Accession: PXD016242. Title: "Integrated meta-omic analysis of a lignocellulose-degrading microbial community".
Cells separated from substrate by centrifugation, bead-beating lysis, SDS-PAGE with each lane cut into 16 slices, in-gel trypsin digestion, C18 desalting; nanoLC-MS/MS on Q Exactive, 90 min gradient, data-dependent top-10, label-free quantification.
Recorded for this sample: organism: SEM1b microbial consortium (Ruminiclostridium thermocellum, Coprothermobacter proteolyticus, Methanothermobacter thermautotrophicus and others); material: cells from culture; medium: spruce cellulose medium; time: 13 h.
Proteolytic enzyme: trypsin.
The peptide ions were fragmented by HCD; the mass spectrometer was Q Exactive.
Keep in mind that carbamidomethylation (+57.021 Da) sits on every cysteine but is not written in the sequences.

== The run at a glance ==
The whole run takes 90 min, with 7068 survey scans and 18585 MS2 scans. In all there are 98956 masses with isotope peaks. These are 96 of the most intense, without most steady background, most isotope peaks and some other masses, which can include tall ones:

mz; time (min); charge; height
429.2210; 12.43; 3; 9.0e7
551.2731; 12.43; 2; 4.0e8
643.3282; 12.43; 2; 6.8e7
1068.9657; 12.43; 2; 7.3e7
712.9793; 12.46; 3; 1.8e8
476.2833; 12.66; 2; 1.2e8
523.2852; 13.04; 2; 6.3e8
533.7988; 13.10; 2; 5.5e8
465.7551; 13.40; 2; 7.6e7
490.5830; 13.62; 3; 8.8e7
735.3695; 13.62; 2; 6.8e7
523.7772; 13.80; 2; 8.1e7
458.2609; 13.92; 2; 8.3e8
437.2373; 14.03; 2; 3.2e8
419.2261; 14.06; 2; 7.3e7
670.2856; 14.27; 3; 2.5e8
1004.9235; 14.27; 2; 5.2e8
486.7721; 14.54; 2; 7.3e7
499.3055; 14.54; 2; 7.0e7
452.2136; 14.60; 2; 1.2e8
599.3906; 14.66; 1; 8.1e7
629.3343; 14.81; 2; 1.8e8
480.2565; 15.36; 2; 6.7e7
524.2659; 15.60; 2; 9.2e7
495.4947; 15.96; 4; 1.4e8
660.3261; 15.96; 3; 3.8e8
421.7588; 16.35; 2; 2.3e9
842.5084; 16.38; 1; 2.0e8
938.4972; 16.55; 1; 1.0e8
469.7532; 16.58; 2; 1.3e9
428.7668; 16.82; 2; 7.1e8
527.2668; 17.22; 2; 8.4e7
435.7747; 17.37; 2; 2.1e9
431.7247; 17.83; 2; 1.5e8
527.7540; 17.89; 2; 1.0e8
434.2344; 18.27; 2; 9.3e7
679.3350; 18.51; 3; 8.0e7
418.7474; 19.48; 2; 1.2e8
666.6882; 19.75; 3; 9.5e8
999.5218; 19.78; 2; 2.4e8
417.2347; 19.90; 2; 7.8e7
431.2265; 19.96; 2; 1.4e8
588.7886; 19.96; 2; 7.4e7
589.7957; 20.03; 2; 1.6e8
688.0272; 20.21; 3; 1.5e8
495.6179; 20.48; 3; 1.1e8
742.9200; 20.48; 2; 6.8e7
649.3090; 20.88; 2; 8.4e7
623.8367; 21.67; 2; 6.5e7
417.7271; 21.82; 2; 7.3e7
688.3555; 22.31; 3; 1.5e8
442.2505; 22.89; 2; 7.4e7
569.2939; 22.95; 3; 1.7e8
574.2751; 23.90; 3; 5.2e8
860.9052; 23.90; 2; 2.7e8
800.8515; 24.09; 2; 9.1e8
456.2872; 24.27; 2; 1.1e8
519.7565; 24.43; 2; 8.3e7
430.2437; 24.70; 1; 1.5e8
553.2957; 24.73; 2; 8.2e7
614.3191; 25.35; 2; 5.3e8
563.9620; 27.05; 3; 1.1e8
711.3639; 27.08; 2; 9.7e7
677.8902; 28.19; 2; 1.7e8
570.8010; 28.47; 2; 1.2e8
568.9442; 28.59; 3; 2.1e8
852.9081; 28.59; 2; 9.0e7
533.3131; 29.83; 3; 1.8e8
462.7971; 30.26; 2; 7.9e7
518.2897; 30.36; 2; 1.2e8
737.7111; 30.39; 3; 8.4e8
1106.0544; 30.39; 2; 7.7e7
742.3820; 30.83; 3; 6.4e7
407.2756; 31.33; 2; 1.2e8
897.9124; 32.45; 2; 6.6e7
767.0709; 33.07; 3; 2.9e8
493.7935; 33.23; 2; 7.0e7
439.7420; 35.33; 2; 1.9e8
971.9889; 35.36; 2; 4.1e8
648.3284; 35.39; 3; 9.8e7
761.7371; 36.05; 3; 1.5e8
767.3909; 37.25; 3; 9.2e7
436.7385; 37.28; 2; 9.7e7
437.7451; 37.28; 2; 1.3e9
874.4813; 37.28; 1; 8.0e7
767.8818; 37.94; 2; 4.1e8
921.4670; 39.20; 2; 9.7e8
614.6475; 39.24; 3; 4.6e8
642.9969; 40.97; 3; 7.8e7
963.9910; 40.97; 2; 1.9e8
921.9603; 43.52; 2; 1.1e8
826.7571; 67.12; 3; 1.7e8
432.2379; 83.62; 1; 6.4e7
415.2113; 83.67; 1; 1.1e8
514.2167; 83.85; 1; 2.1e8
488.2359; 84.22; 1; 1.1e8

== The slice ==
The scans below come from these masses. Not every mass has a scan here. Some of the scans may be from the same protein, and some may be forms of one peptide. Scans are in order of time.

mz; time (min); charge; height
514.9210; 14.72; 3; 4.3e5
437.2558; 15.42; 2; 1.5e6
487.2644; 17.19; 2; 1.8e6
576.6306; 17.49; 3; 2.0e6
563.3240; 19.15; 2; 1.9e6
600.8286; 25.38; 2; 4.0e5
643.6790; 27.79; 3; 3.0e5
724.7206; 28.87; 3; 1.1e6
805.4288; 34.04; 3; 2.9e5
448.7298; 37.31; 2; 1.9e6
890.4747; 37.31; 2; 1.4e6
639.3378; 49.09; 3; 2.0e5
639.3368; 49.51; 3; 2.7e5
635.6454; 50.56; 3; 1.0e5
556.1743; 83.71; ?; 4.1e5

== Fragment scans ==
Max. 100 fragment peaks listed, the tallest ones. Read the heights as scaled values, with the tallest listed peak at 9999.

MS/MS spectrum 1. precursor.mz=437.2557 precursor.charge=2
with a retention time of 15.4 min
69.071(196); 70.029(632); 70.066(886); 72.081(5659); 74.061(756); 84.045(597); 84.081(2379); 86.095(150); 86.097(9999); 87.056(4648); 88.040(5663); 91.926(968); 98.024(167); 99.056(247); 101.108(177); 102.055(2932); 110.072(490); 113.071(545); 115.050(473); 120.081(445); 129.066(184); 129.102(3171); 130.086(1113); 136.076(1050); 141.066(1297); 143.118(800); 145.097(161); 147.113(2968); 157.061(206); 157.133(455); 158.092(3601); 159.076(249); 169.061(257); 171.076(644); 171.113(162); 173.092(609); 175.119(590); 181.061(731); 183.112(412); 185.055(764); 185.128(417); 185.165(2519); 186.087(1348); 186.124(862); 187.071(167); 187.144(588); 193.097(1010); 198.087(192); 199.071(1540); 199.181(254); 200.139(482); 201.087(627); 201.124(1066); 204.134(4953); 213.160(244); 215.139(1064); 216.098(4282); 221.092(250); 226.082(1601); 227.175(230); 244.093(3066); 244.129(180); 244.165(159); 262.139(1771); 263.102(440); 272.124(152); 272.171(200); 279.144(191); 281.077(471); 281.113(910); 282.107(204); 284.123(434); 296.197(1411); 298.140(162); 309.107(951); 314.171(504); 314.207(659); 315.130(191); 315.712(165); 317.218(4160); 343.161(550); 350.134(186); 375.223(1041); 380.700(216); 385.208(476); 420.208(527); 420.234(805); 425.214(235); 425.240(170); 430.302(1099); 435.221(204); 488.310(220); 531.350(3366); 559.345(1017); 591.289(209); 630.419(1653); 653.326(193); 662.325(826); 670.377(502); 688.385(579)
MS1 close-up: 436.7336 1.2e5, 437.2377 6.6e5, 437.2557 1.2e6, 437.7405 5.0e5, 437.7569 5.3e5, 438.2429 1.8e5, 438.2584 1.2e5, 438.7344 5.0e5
Matched peaks:
ion	m/z
y1 +K	147.113
y2 +G	204.134
y3 +I	317.218
y4 +I	430.302
y5 +T	531.350
y6 +V	630.419
y6(2+)	315.712
b2 +NE	244.093
b3 +V	343.161
b6 +TII	670.377
y1-H2O	129.102
y1-NH3	130.086
y2-H2O	186.124
b2-H2O	226.082
a1	87.056
a2	216.098
internal IG-CO	143.118
internal IG	171.113
internal VT-H2O	183.112
internal TI-CO	187.144
internal II-CO	199.181
internal VT	201.124
internal TI	215.139
internal II	227.175
internal VTI-H2O	296.197
internal VTI	314.207
immonium V	72.081
immonium T	74.061
immonium E-H2O	84.045
immonium K-NH3	84.081
immonium L/I	86.097
immonium K	101.108
immonium E	102.055
ID: NEVTIIGK - high, 99%
Further peaks fit a co-eluting peptide: NAEALIDK (2+, m/z 437.24): b2 186.087, y2 262.139, b3 315.130, y3 375.223, y4 488.310, y5 559.345, y6 688.385

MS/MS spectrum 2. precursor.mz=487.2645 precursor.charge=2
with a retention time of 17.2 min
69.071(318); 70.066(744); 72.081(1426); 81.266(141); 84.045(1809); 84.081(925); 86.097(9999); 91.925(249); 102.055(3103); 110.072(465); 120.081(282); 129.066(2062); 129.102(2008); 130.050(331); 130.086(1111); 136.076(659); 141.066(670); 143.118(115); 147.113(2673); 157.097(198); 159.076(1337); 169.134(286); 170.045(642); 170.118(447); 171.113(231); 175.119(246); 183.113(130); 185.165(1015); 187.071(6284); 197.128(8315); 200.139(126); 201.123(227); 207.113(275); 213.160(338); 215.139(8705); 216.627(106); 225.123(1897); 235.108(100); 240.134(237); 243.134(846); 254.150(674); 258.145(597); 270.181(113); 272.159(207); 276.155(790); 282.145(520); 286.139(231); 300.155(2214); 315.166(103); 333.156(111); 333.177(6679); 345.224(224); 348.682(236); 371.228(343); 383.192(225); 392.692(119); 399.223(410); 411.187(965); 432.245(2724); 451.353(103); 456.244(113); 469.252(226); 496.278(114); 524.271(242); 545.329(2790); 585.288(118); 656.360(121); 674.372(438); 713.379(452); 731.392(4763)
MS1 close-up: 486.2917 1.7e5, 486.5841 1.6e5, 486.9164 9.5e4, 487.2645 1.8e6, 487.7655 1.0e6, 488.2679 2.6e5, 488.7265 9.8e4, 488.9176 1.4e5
Matched peaks:
ion	m/z
y1 +K	147.113
y2 +E	276.155
y3 +G	333.177
y4 +V	432.245
y4(2+)	216.627
y5 +L	545.329
y6 +E	674.372
y7 +G	731.392
b2 +EI	243.134
b3 +G	300.155
y1-H2O	129.102
y1-NH3	130.086
y2-H2O	258.145
y3-H2O	315.166
y6-H2O	656.360
y7-H2O	713.379
b2-H2O	225.123
b3-H2O	282.145
b4-H2O	411.187
b5-H2O	524.271
a1	102.055
a2	215.139
a3	272.159
internal IG-CO	143.118
internal VG	157.097
internal GE-CO	159.076
internal IG	171.113
internal LV-CO	185.165
internal GE	187.071
internal LV	213.160
internal LVG	270.181
internal VGE	286.139
internal GELV	399.223
immonium V	72.081
immonium E-H2O	84.045
immonium K-NH3	84.081
immonium L/I	86.097
ID: EIGELVGEK - high, 99%

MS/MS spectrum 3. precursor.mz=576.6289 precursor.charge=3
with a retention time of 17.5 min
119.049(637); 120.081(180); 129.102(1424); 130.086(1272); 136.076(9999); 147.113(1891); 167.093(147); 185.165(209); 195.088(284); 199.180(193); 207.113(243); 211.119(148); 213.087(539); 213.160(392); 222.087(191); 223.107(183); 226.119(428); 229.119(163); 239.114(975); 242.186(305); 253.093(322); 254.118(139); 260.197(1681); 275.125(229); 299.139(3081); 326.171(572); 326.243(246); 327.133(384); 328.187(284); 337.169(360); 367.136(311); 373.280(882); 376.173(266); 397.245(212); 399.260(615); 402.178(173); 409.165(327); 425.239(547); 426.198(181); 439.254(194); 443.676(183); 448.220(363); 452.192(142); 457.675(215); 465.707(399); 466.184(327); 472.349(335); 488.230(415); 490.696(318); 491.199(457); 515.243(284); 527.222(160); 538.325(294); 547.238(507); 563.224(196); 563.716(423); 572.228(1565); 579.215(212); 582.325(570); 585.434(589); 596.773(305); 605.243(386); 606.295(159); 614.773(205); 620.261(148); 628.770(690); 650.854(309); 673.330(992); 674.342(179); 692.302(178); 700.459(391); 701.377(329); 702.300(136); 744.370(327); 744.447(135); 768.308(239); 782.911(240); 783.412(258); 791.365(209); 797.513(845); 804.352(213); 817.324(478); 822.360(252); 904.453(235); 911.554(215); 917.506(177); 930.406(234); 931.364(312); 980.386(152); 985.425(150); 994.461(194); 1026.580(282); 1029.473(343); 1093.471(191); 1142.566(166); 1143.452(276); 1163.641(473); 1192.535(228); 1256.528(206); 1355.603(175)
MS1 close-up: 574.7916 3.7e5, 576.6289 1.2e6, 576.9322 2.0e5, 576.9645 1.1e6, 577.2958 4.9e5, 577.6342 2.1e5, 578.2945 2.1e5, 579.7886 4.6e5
Matched peaks:
ion	m/z
y1 +K	147.113
y2 +L	260.197
y3 +I	373.280
y4 +V	472.349
y5 +L	585.434
y6 +D	700.459
y7 +P	797.513
y7(2+)	399.260
y8 +N	911.554
y9 +D	1026.580
y10 +H	1163.641
y10(2+)	582.325
y11(2+) +H	650.854
y12(2+) +T	701.377
y13(2+) +Y	782.911
b2 +YY	327.133
b5 +THH	702.300
b6 +D	817.324
b6(2+)	409.165
b7 +N	931.364
b7(2+)	466.184
b9 +PD	1143.452
b9(2+)	572.228
b10 +L	1256.528
b10(2+)	628.770
b11 +V	1355.603
y1-H2O	129.102
y1-NH3	130.086
y2-H2O	242.186
b7-NH3(2+)	457.675
b9-H2O(2+)	563.224
b9-NH3(2+)	563.716
b10-NH3(2+)	620.261
a2	299.139
internal LV-CO	185.165
internal TH-CO	211.119
internal PD	213.087
internal LV	213.160
internal DL	229.119
internal TH	239.114
internal HD	253.093
internal HH	275.125
internal PDL	326.171
internal LVI	326.243
internal DLV	328.187
internal HDN	367.136
internal THH	376.173
internal YTH	402.178
internal PDLV	425.239
internal THHD	491.199
internal PDLVI	538.325
immonium Y	136.076
y13(2+)+i	783.412
ID: YYTHHDNPDLVILK - high, 99%

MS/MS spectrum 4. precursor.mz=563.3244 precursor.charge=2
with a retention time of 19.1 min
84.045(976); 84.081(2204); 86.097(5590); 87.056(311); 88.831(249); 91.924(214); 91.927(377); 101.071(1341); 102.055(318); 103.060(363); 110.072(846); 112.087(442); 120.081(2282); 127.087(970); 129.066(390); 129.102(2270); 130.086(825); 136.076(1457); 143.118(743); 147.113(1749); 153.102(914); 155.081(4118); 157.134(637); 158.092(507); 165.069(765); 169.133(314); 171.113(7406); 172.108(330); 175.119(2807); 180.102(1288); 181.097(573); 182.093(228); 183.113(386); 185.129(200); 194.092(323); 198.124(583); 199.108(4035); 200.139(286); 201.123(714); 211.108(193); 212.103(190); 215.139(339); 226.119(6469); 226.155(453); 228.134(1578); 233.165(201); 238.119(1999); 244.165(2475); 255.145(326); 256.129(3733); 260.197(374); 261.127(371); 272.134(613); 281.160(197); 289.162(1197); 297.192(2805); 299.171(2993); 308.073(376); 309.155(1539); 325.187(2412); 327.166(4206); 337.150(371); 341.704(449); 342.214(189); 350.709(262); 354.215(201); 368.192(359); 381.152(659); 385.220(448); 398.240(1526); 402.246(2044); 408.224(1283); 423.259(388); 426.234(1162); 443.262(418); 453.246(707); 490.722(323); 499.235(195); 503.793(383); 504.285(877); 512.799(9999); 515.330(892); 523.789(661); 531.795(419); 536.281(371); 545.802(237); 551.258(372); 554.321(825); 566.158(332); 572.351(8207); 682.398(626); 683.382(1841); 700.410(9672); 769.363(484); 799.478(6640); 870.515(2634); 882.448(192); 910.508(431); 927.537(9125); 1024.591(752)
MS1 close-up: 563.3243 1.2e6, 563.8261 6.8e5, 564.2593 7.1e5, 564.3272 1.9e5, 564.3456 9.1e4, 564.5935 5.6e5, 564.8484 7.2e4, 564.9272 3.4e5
Matched peaks:
ion	m/z
y1 +R	175.119
y2 +N	289.162
y3 +L	402.246
y4 +I	515.330
y5 +G	572.351
y6 +Q	700.410
y6(2+)	350.709
y7 +V	799.478
y8 +A	870.515
y9 +G	927.537
y10 +P	1024.591
y10(2+)	512.799
b2 +TP	199.108
b3 +G	256.129
b4 +A	327.166
b5 +V	426.234
y1-NH3	158.092
y2-NH3	272.134
y3-NH3	385.220
y6-NH3	683.382
y9-NH3	910.508
y10-NH3(2+)	504.285
b2-H2O	181.097
b3-H2O	238.119
b4-H2O	309.155
b5-H2O	408.224
b6-H2O	536.281
a2	171.113
a3	228.134
a4	299.171
a5	398.240
precursor-H2O(2+)	554.321
internal PG-CO	127.087
internal GA	129.066
internal PG	155.081
internal PGA	226.119
internal PGAV	325.187
internal PGAVQ	453.246
immonium Q-NH3	84.045
immonium L/I	86.097
immonium N	87.056
immonium Q	101.071
immonium R-NH3	112.087
ID: TPGAVQGILNR - high, 99%

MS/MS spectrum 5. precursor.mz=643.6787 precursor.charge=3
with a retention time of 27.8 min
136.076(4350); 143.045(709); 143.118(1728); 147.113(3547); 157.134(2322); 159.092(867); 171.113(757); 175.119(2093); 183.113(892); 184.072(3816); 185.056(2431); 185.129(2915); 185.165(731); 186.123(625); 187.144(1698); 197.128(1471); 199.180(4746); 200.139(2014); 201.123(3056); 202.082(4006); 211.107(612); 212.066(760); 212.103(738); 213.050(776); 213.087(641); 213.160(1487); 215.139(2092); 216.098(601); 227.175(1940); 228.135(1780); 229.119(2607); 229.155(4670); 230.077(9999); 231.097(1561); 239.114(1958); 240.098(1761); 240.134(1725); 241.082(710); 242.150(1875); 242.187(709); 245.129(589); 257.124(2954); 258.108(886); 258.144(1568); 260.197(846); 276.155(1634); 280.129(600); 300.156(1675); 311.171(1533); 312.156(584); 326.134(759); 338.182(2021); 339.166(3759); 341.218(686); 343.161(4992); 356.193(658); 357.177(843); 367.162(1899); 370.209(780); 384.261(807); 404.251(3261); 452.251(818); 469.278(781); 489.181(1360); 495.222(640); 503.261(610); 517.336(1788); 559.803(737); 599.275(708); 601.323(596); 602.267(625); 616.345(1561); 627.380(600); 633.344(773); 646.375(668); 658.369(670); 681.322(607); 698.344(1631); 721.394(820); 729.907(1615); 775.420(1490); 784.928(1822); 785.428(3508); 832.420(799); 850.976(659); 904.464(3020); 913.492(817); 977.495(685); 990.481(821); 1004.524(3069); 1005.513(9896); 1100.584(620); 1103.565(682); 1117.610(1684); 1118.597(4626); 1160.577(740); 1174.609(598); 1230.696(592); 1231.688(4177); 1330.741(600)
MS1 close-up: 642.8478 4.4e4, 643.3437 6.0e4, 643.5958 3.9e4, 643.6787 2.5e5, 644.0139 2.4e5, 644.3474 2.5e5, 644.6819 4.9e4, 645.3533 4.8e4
Matched peaks:
ion	m/z
y1 +K	147.113
y9	1005.513
y9(2+)	503.261
y10 +I	1118.597
y10(2+)	559.803
y11 +L	1231.688
y11(2+)	616.345
b2 +LN	228.135
b3 +L	341.218
b6 +DQN	698.344
y7-H2O	785.428
y10-H2O	1100.584
b2-NH3	211.107
b6-NH3	681.322
a2	200.139
internal N(deam)AA	258.108
internal NLD	343.161
internal QNL	356.193
internal LDQ	357.177
internal QNLI	469.278
ID: LNLDQNLIDSSRN(deam)AARK - low, 50%

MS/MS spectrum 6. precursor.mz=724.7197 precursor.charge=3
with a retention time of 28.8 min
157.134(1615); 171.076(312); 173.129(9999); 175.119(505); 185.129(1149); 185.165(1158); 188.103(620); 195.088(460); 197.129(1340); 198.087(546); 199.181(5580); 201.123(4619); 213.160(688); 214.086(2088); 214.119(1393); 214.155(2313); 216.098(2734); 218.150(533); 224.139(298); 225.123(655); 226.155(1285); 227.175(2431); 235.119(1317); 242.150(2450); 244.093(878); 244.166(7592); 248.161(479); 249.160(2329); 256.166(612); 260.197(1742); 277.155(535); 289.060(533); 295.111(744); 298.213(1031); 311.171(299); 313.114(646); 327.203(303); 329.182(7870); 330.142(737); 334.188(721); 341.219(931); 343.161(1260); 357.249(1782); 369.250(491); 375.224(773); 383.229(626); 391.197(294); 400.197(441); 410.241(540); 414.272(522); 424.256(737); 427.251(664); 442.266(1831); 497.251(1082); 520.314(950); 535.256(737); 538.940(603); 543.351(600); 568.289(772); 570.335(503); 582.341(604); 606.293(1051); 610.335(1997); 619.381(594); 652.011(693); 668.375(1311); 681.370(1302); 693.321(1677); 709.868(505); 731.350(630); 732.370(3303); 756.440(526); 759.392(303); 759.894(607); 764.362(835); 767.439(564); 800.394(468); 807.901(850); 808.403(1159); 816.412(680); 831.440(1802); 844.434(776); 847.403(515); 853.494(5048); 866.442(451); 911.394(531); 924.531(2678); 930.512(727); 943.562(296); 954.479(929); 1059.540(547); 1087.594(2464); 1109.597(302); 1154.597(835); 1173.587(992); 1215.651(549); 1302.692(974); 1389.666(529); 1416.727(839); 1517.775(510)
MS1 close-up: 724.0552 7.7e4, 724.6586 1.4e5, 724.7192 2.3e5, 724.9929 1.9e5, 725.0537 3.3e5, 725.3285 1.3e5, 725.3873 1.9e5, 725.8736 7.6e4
Matched peaks:
ion	m/z
y2 +PK	244.166
y3 +L	357.249
y4 +Y	520.314
y5 +V	619.381
y7 +PH	853.494
y7(2+)	427.251
y8 +A	924.531
y9 +Y	1087.594
y10 +Q	1215.651
y11 +S	1302.692
y13 +TN	1517.775
y13(2+)	759.392
y14(2+) +N	816.412
b2 +SI	201.123
b3 +Q	329.182
b4 +L	442.266
y2-H2O	226.155
y14-NH3(2+)	807.901
b3-H2O	311.171
b4-H2O	424.256
a2	173.129
a4	414.272
internal LVN	327.203
internal NTN	330.142
internal PHV	334.188
internal QLV	341.219
internal HVY	400.197
internal PHVY	497.251
internal PHVYL	610.335
y14-NH3(2+)+i	808.403
ID: SIQLVNTNSQYAPHVYLPK - high, 99%

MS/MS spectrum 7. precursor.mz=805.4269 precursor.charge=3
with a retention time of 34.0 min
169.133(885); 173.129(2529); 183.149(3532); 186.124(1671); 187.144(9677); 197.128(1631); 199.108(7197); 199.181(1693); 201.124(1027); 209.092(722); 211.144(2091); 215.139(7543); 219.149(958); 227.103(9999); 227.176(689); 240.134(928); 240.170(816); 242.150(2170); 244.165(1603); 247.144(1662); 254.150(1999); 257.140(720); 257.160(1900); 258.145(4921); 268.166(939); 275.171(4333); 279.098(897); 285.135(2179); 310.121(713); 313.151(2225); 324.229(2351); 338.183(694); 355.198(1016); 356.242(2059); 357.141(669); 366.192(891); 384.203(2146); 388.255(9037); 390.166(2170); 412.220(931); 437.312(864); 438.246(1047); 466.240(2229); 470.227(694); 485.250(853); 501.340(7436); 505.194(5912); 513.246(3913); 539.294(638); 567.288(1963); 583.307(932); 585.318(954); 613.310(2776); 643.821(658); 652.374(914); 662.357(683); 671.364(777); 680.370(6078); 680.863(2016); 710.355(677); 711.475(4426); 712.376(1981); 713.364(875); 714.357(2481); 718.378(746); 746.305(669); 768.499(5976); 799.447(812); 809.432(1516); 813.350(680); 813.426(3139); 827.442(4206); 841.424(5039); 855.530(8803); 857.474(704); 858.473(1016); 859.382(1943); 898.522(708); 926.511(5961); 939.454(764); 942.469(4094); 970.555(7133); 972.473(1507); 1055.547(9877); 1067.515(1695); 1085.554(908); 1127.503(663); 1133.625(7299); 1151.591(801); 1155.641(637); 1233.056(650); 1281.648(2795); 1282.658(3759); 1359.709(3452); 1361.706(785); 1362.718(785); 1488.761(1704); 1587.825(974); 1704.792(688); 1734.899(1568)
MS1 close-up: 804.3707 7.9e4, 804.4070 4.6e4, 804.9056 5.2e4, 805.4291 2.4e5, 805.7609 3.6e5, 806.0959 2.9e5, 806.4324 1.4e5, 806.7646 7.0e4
Matched peaks:
ion	m/z
y2 +QK	275.171
y3 +L	388.255
y4 +I	501.340
y6 +PI	711.475
y6(2+)	356.242
y7 +G	768.499
y8 +S	855.530
y9 +D	970.555
y10 +Y	1133.625
y12 +PE	1359.709
y13 +E	1488.761
y14 +V	1587.825
y15 +F	1734.899
b2 +IT	215.139
b7	680.370
b8 +F	827.442
b9 +V	926.511
b10 +E	1055.547
b12 +PE	1281.648
y2-H2O	257.160
y2-NH3	258.145
b2-H2O	197.128
b3-H2O	254.150
b7-H2O	662.357
b8-H2O	809.432
a2	187.144
a3	244.165
a7	652.374
a8	799.447
internal TV-CO	173.129
internal PI-CO	183.149
internal EP-CO	199.108
internal II-CO	199.181
internal TV	201.124
internal EP-H2O	209.092
internal PI	211.144
internal FV-CO	219.149
internal EP	227.103
internal II	227.176
internal LQ	242.150
internal FV	247.144
internal HF-CO	257.140
internal GPI	268.166
internal YD	279.098
internal HF	285.135
internal PII	324.229
internal TVH	338.183
internal SGPI	355.198
internal DSGP	357.141
internal VHF	384.203
internal PEY	390.166
internal PIIL	437.312
internal TVHF	485.250
internal PEYD	505.194
internal HFVE	513.246
b12+i	1282.658
ID: ITGATVHFVEPEYDSGPIILQK - high, 99%

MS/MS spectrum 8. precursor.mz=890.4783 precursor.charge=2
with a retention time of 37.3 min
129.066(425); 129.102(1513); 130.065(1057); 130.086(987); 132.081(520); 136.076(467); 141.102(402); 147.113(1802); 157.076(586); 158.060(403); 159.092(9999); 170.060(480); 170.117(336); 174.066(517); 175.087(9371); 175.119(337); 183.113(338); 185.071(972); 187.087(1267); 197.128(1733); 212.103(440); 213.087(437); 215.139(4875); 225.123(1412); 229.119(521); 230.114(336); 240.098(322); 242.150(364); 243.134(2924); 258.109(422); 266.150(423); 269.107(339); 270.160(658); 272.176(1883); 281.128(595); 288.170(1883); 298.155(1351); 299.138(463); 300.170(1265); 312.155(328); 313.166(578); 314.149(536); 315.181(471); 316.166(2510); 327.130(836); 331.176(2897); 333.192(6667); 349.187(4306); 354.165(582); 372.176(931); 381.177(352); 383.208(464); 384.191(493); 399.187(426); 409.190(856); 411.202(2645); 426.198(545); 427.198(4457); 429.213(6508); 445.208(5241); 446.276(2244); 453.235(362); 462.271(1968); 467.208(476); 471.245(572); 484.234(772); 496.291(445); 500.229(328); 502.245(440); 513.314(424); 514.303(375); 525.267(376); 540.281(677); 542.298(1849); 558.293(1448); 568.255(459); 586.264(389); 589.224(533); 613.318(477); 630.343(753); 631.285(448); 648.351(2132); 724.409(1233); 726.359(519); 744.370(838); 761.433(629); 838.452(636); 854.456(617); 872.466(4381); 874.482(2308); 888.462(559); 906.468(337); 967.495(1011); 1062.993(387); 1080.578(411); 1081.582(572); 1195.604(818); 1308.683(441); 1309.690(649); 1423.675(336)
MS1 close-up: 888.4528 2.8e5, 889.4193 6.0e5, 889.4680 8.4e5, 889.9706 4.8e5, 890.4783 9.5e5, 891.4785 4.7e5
Matched peaks:
ion	m/z
y1 +R	175.119
y4 +PQL	513.314
y6 +PN	724.409
y7 +N	838.452
y8 +E	967.495
y9 +I	1080.578
y10 +D	1195.604
y11 +L	1308.683
b2 +EI	243.134
b3 +E	372.176
b4 +V	471.245
y4-NH3	496.291
b2-H2O	225.123
b3-H2O	354.165
b4-H2O	453.235
a2	215.139
y9+i	1081.582
y11+i	1309.690
ID: EIEVLDIENPNPQLR as its M+1 isotope - fairly high, 90%

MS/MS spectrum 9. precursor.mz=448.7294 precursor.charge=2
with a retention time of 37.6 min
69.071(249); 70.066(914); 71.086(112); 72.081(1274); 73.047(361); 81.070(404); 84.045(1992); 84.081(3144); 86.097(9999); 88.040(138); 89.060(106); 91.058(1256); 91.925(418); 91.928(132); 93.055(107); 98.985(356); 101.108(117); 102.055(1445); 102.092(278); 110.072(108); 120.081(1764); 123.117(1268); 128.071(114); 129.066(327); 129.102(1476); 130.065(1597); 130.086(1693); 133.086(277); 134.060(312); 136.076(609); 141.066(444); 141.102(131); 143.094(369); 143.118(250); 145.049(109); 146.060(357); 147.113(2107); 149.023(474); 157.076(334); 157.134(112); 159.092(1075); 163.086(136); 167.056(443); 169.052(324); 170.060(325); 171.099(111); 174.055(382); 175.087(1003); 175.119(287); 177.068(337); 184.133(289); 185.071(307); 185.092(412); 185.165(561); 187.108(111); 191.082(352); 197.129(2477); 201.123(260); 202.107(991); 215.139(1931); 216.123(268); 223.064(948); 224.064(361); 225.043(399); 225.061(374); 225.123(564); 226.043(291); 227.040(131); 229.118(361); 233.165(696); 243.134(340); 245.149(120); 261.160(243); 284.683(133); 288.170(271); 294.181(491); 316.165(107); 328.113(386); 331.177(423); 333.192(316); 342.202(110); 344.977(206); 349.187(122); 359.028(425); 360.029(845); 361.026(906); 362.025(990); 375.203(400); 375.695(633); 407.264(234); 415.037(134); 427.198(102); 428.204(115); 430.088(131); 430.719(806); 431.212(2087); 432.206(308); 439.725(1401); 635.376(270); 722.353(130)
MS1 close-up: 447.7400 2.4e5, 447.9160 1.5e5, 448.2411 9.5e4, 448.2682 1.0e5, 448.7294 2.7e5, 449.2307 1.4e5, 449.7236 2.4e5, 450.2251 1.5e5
Matched peaks: nothing assigned
ID: not identified

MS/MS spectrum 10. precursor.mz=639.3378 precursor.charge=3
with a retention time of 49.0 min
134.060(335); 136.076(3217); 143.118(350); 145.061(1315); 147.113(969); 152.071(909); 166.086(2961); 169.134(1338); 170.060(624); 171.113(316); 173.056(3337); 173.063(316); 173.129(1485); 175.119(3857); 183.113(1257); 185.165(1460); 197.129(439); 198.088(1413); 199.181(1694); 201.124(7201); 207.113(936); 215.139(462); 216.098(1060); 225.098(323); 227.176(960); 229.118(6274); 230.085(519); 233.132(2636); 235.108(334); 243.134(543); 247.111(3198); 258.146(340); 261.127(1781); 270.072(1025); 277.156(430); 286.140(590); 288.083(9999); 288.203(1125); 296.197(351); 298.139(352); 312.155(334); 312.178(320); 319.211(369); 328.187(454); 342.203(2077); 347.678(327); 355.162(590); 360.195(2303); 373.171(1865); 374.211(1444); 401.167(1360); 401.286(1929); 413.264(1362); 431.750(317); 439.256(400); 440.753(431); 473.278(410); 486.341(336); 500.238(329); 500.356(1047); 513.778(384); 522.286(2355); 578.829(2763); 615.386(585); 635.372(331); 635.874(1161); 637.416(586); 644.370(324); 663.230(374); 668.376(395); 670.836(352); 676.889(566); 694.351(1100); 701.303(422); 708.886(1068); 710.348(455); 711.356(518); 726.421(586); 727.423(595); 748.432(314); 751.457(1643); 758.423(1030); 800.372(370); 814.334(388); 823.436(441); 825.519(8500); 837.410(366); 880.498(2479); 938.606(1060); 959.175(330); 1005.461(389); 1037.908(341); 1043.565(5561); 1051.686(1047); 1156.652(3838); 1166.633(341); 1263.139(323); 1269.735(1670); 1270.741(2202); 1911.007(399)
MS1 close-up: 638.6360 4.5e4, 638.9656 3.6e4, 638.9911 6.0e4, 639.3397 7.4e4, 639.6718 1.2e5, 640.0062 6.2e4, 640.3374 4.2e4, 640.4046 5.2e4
Matched peaks:
ion	m/z
y1 +R	175.119
y2 +L	288.203
y3 +L	401.286
y4 +V	500.356
y5 +H	637.416
y5(2+)	319.211
y6 +N	751.457
y7 +E	880.498
y7(2+)	440.753
y8 +Y	1043.565
y8(2+)	522.286
y9 +L	1156.652
y9(2+)	578.829
y10 +I	1269.735
y10(2+)	635.372
y11(2+) +M(ox)	708.886
y12(2+) +V	758.423
b2 +DG	173.056
b3 +D	288.083
b4 +I	401.167
b5 +V	500.238
y7-H2O(2+)	431.750
y8-NH3(2+)	513.778
y11-CH4SO(2+)	676.889
y12-CH4SO(2+)	726.421
b3-H2O	270.072
a2	145.061
a4	373.171
internal GDI	286.140
internal DIV	328.187
internal IVM(ox)	360.195
internal M(ox)IL	374.211
internal IVM(ox)I	473.278
immonium Y	136.076
y10+i	1270.741
ID: DGDIVM(ox)ILYENHVLLR - high, 99%

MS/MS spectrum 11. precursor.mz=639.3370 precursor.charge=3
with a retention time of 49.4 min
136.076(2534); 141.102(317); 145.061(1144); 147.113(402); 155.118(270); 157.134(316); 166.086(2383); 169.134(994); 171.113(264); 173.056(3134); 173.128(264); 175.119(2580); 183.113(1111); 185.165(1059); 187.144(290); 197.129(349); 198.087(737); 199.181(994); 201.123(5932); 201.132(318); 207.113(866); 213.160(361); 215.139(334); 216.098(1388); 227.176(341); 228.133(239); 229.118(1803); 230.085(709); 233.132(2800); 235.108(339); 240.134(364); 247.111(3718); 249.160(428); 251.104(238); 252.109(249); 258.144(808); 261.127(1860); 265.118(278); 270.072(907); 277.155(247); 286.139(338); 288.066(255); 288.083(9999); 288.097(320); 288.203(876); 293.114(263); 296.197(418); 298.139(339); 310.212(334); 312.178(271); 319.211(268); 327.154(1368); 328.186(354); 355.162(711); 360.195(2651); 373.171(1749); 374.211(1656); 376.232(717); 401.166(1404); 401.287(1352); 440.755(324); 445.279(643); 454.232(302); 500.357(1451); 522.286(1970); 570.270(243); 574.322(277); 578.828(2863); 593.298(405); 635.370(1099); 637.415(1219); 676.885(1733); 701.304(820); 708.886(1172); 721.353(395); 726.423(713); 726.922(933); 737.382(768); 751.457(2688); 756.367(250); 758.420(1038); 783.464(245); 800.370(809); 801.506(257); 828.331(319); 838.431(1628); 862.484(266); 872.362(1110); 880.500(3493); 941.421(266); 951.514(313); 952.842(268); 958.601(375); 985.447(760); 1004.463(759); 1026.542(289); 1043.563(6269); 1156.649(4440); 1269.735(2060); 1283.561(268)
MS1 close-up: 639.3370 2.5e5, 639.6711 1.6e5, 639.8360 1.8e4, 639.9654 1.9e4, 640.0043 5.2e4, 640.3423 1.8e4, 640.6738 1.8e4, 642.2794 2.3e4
Same precursor as scan 10 and at about the same time. The peaks in common include that scan's y8, y8(2+), y9, y9(2+), y10, y10(2+), y11(2+) and y12(2+).
Matched peaks:
ion	m/z
y1 +R	175.119
y2 +L	288.203
y3 +L	401.287
y4 +V	500.357
y5 +H	637.415
y5(2+)	319.211
y6 +N	751.457
y6(2+)	376.232
y7 +E	880.500
y7(2+)	440.755
y8 +Y	1043.563
y8(2+)	522.286
y9 +L	1156.649
y9(2+)	578.828
y10 +I	1269.735
y10(2+)	635.370
y11(2+) +M(ox)	708.886
y12(2+) +V	758.420
b2 +DG	173.056
b3 +D	288.083
b4 +I	401.166
y7-H2O	862.484
y8-NH3	1026.542
y11-CH4SO(2+)	676.885
y12-CH4SO(2+)	726.423
b3-H2O	270.072
a2	145.061
a4	373.171
internal IV-CO	185.165
internal IL-CO	199.181
internal DI-CO	201.123
internal IV	213.160
internal IL	227.176
internal DI	229.118
internal M(ox)I-CO	233.132
internal VM(ox)	247.111
internal LY-CO	249.160
internal NH	252.109
internal M(ox)I	261.127
internal YE-CO	265.118
internal LY	277.155
internal GDI	286.139
internal YE	293.114
internal DIV	328.186
internal IVM(ox)	360.195
internal M(ox)IL	374.211
immonium Y	136.076
y12-CH4SO(2+)+i	726.922
ID: DGDIVM(ox)ILYENHVLLR - high, 99%

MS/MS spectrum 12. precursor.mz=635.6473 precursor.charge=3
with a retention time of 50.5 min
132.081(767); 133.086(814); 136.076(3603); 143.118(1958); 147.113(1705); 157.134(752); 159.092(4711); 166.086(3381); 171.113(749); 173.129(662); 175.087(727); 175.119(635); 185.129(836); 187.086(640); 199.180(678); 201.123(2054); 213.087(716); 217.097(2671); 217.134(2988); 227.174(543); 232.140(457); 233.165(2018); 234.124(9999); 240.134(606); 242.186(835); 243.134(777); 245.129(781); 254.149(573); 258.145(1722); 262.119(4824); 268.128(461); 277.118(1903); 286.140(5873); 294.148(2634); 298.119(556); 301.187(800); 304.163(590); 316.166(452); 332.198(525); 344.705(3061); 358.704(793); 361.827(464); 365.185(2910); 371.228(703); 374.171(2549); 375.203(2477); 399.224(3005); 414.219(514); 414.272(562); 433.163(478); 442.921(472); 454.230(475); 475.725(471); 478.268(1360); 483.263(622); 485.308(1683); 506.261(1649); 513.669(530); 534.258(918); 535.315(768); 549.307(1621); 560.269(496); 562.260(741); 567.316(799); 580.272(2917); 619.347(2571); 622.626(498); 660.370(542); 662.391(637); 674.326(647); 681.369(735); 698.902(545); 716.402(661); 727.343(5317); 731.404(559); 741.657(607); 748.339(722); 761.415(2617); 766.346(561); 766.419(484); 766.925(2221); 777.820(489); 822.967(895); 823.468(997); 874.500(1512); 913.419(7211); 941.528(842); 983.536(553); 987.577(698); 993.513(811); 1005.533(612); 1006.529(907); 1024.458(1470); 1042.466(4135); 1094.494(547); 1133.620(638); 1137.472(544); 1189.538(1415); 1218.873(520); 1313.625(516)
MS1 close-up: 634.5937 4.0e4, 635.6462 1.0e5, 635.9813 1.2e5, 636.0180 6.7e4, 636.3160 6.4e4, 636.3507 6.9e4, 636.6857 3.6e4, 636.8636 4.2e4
Matched peaks:
ion	m/z
y1 +F	166.086
y4 +REE	580.272
y5 +F	727.343
y6 +W	913.419
y7 +E	1042.466
y8 +F	1189.538
b2 +IK	242.186
b3 +E	371.228
b5 +TF	619.347
b6 +P	716.402
b6(2+)	358.704
y2-H2O	277.118
y4-H2O	562.260
y7-H2O	1024.458
internal PFE	374.171
internal KETF	506.261
immonium W	159.092
ID: IKETFPFEWFREEF - high, 99%
Further peaks fit a co-eluting peptide: NFIAVDIKDEVLALAM(ox)K (3+, m/z 636.02): y1 147.113, b2 262.119, y2 294.148, y3 365.185, b3 375.203, y4 478.268, y5 549.307, y6 662.391, y9 1005.533, y10 1133.620

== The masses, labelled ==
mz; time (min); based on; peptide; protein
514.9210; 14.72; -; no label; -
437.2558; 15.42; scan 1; NEVTIIGK; Transcriptional repressor, LexA family (A3DHI1)
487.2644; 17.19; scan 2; EIGELVGEK; Transcriptional repressor, LexA family (A3DHI1)
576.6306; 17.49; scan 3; YYTHHDNPDLVILK; Transcriptional repressor, LexA family (A3DHI1)
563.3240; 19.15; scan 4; TPGAVQGILNR; Transcriptional repressor, LexA family (A3DHI1)
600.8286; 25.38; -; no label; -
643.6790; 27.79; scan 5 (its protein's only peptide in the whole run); LNLDQNLIDSSRN(deam)AARK (uncertain); Beta-lysine 5,6-aminomutase alpha subunit /D-lysine 5,6-aminomutase alpha subunit (A0A1H2WBX2), if the peptide is right (rests on one peptide)
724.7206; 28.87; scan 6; SIQLVNTNSQYAPHVYLPK; Transcriptional repressor, LexA family (A3DHI1)
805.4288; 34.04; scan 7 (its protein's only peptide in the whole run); ITGATVHFVEPEYDSGPIILQK; purN (rests on one peptide)
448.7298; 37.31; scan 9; no label; -
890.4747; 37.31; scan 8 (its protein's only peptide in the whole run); EIEVLDIENPNPQLR as its M+1 isotope; DUF98 domain-containing protein (A0A7J4MWD2) (rests on one peptide)
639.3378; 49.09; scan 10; DGDIVM(ox)ILYENHVLLR; Transcriptional repressor, LexA family (A3DHI1)
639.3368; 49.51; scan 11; DGDIVM(ox)ILYENHVLLR; Transcriptional repressor, LexA family (A3DHI1)
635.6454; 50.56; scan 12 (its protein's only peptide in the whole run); IKETFPFEWFREEF; DUF98 domain-containing protein (A0A7J4MWD2) (rests on one peptide)
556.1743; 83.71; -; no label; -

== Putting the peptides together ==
- Scans 1, 2, 3, 4, 6, 10 and 11: 6 peptides of Transcriptional repressor, LexA family (Cthe_2208, A3DHI1, Acetivibrio thermocellus). These scans cover residues 18-37, 53-71, 137-166 and 180-187 of its 195 residues.
- Scans 8 and 12: 2 peptides of DUF98 domain-containing protein (HA285_05625, A0A7J4MWD2, Methanothermobacter thermautotrophicus). These scans cover residues 126-140 and 166-179 of its 179 residues.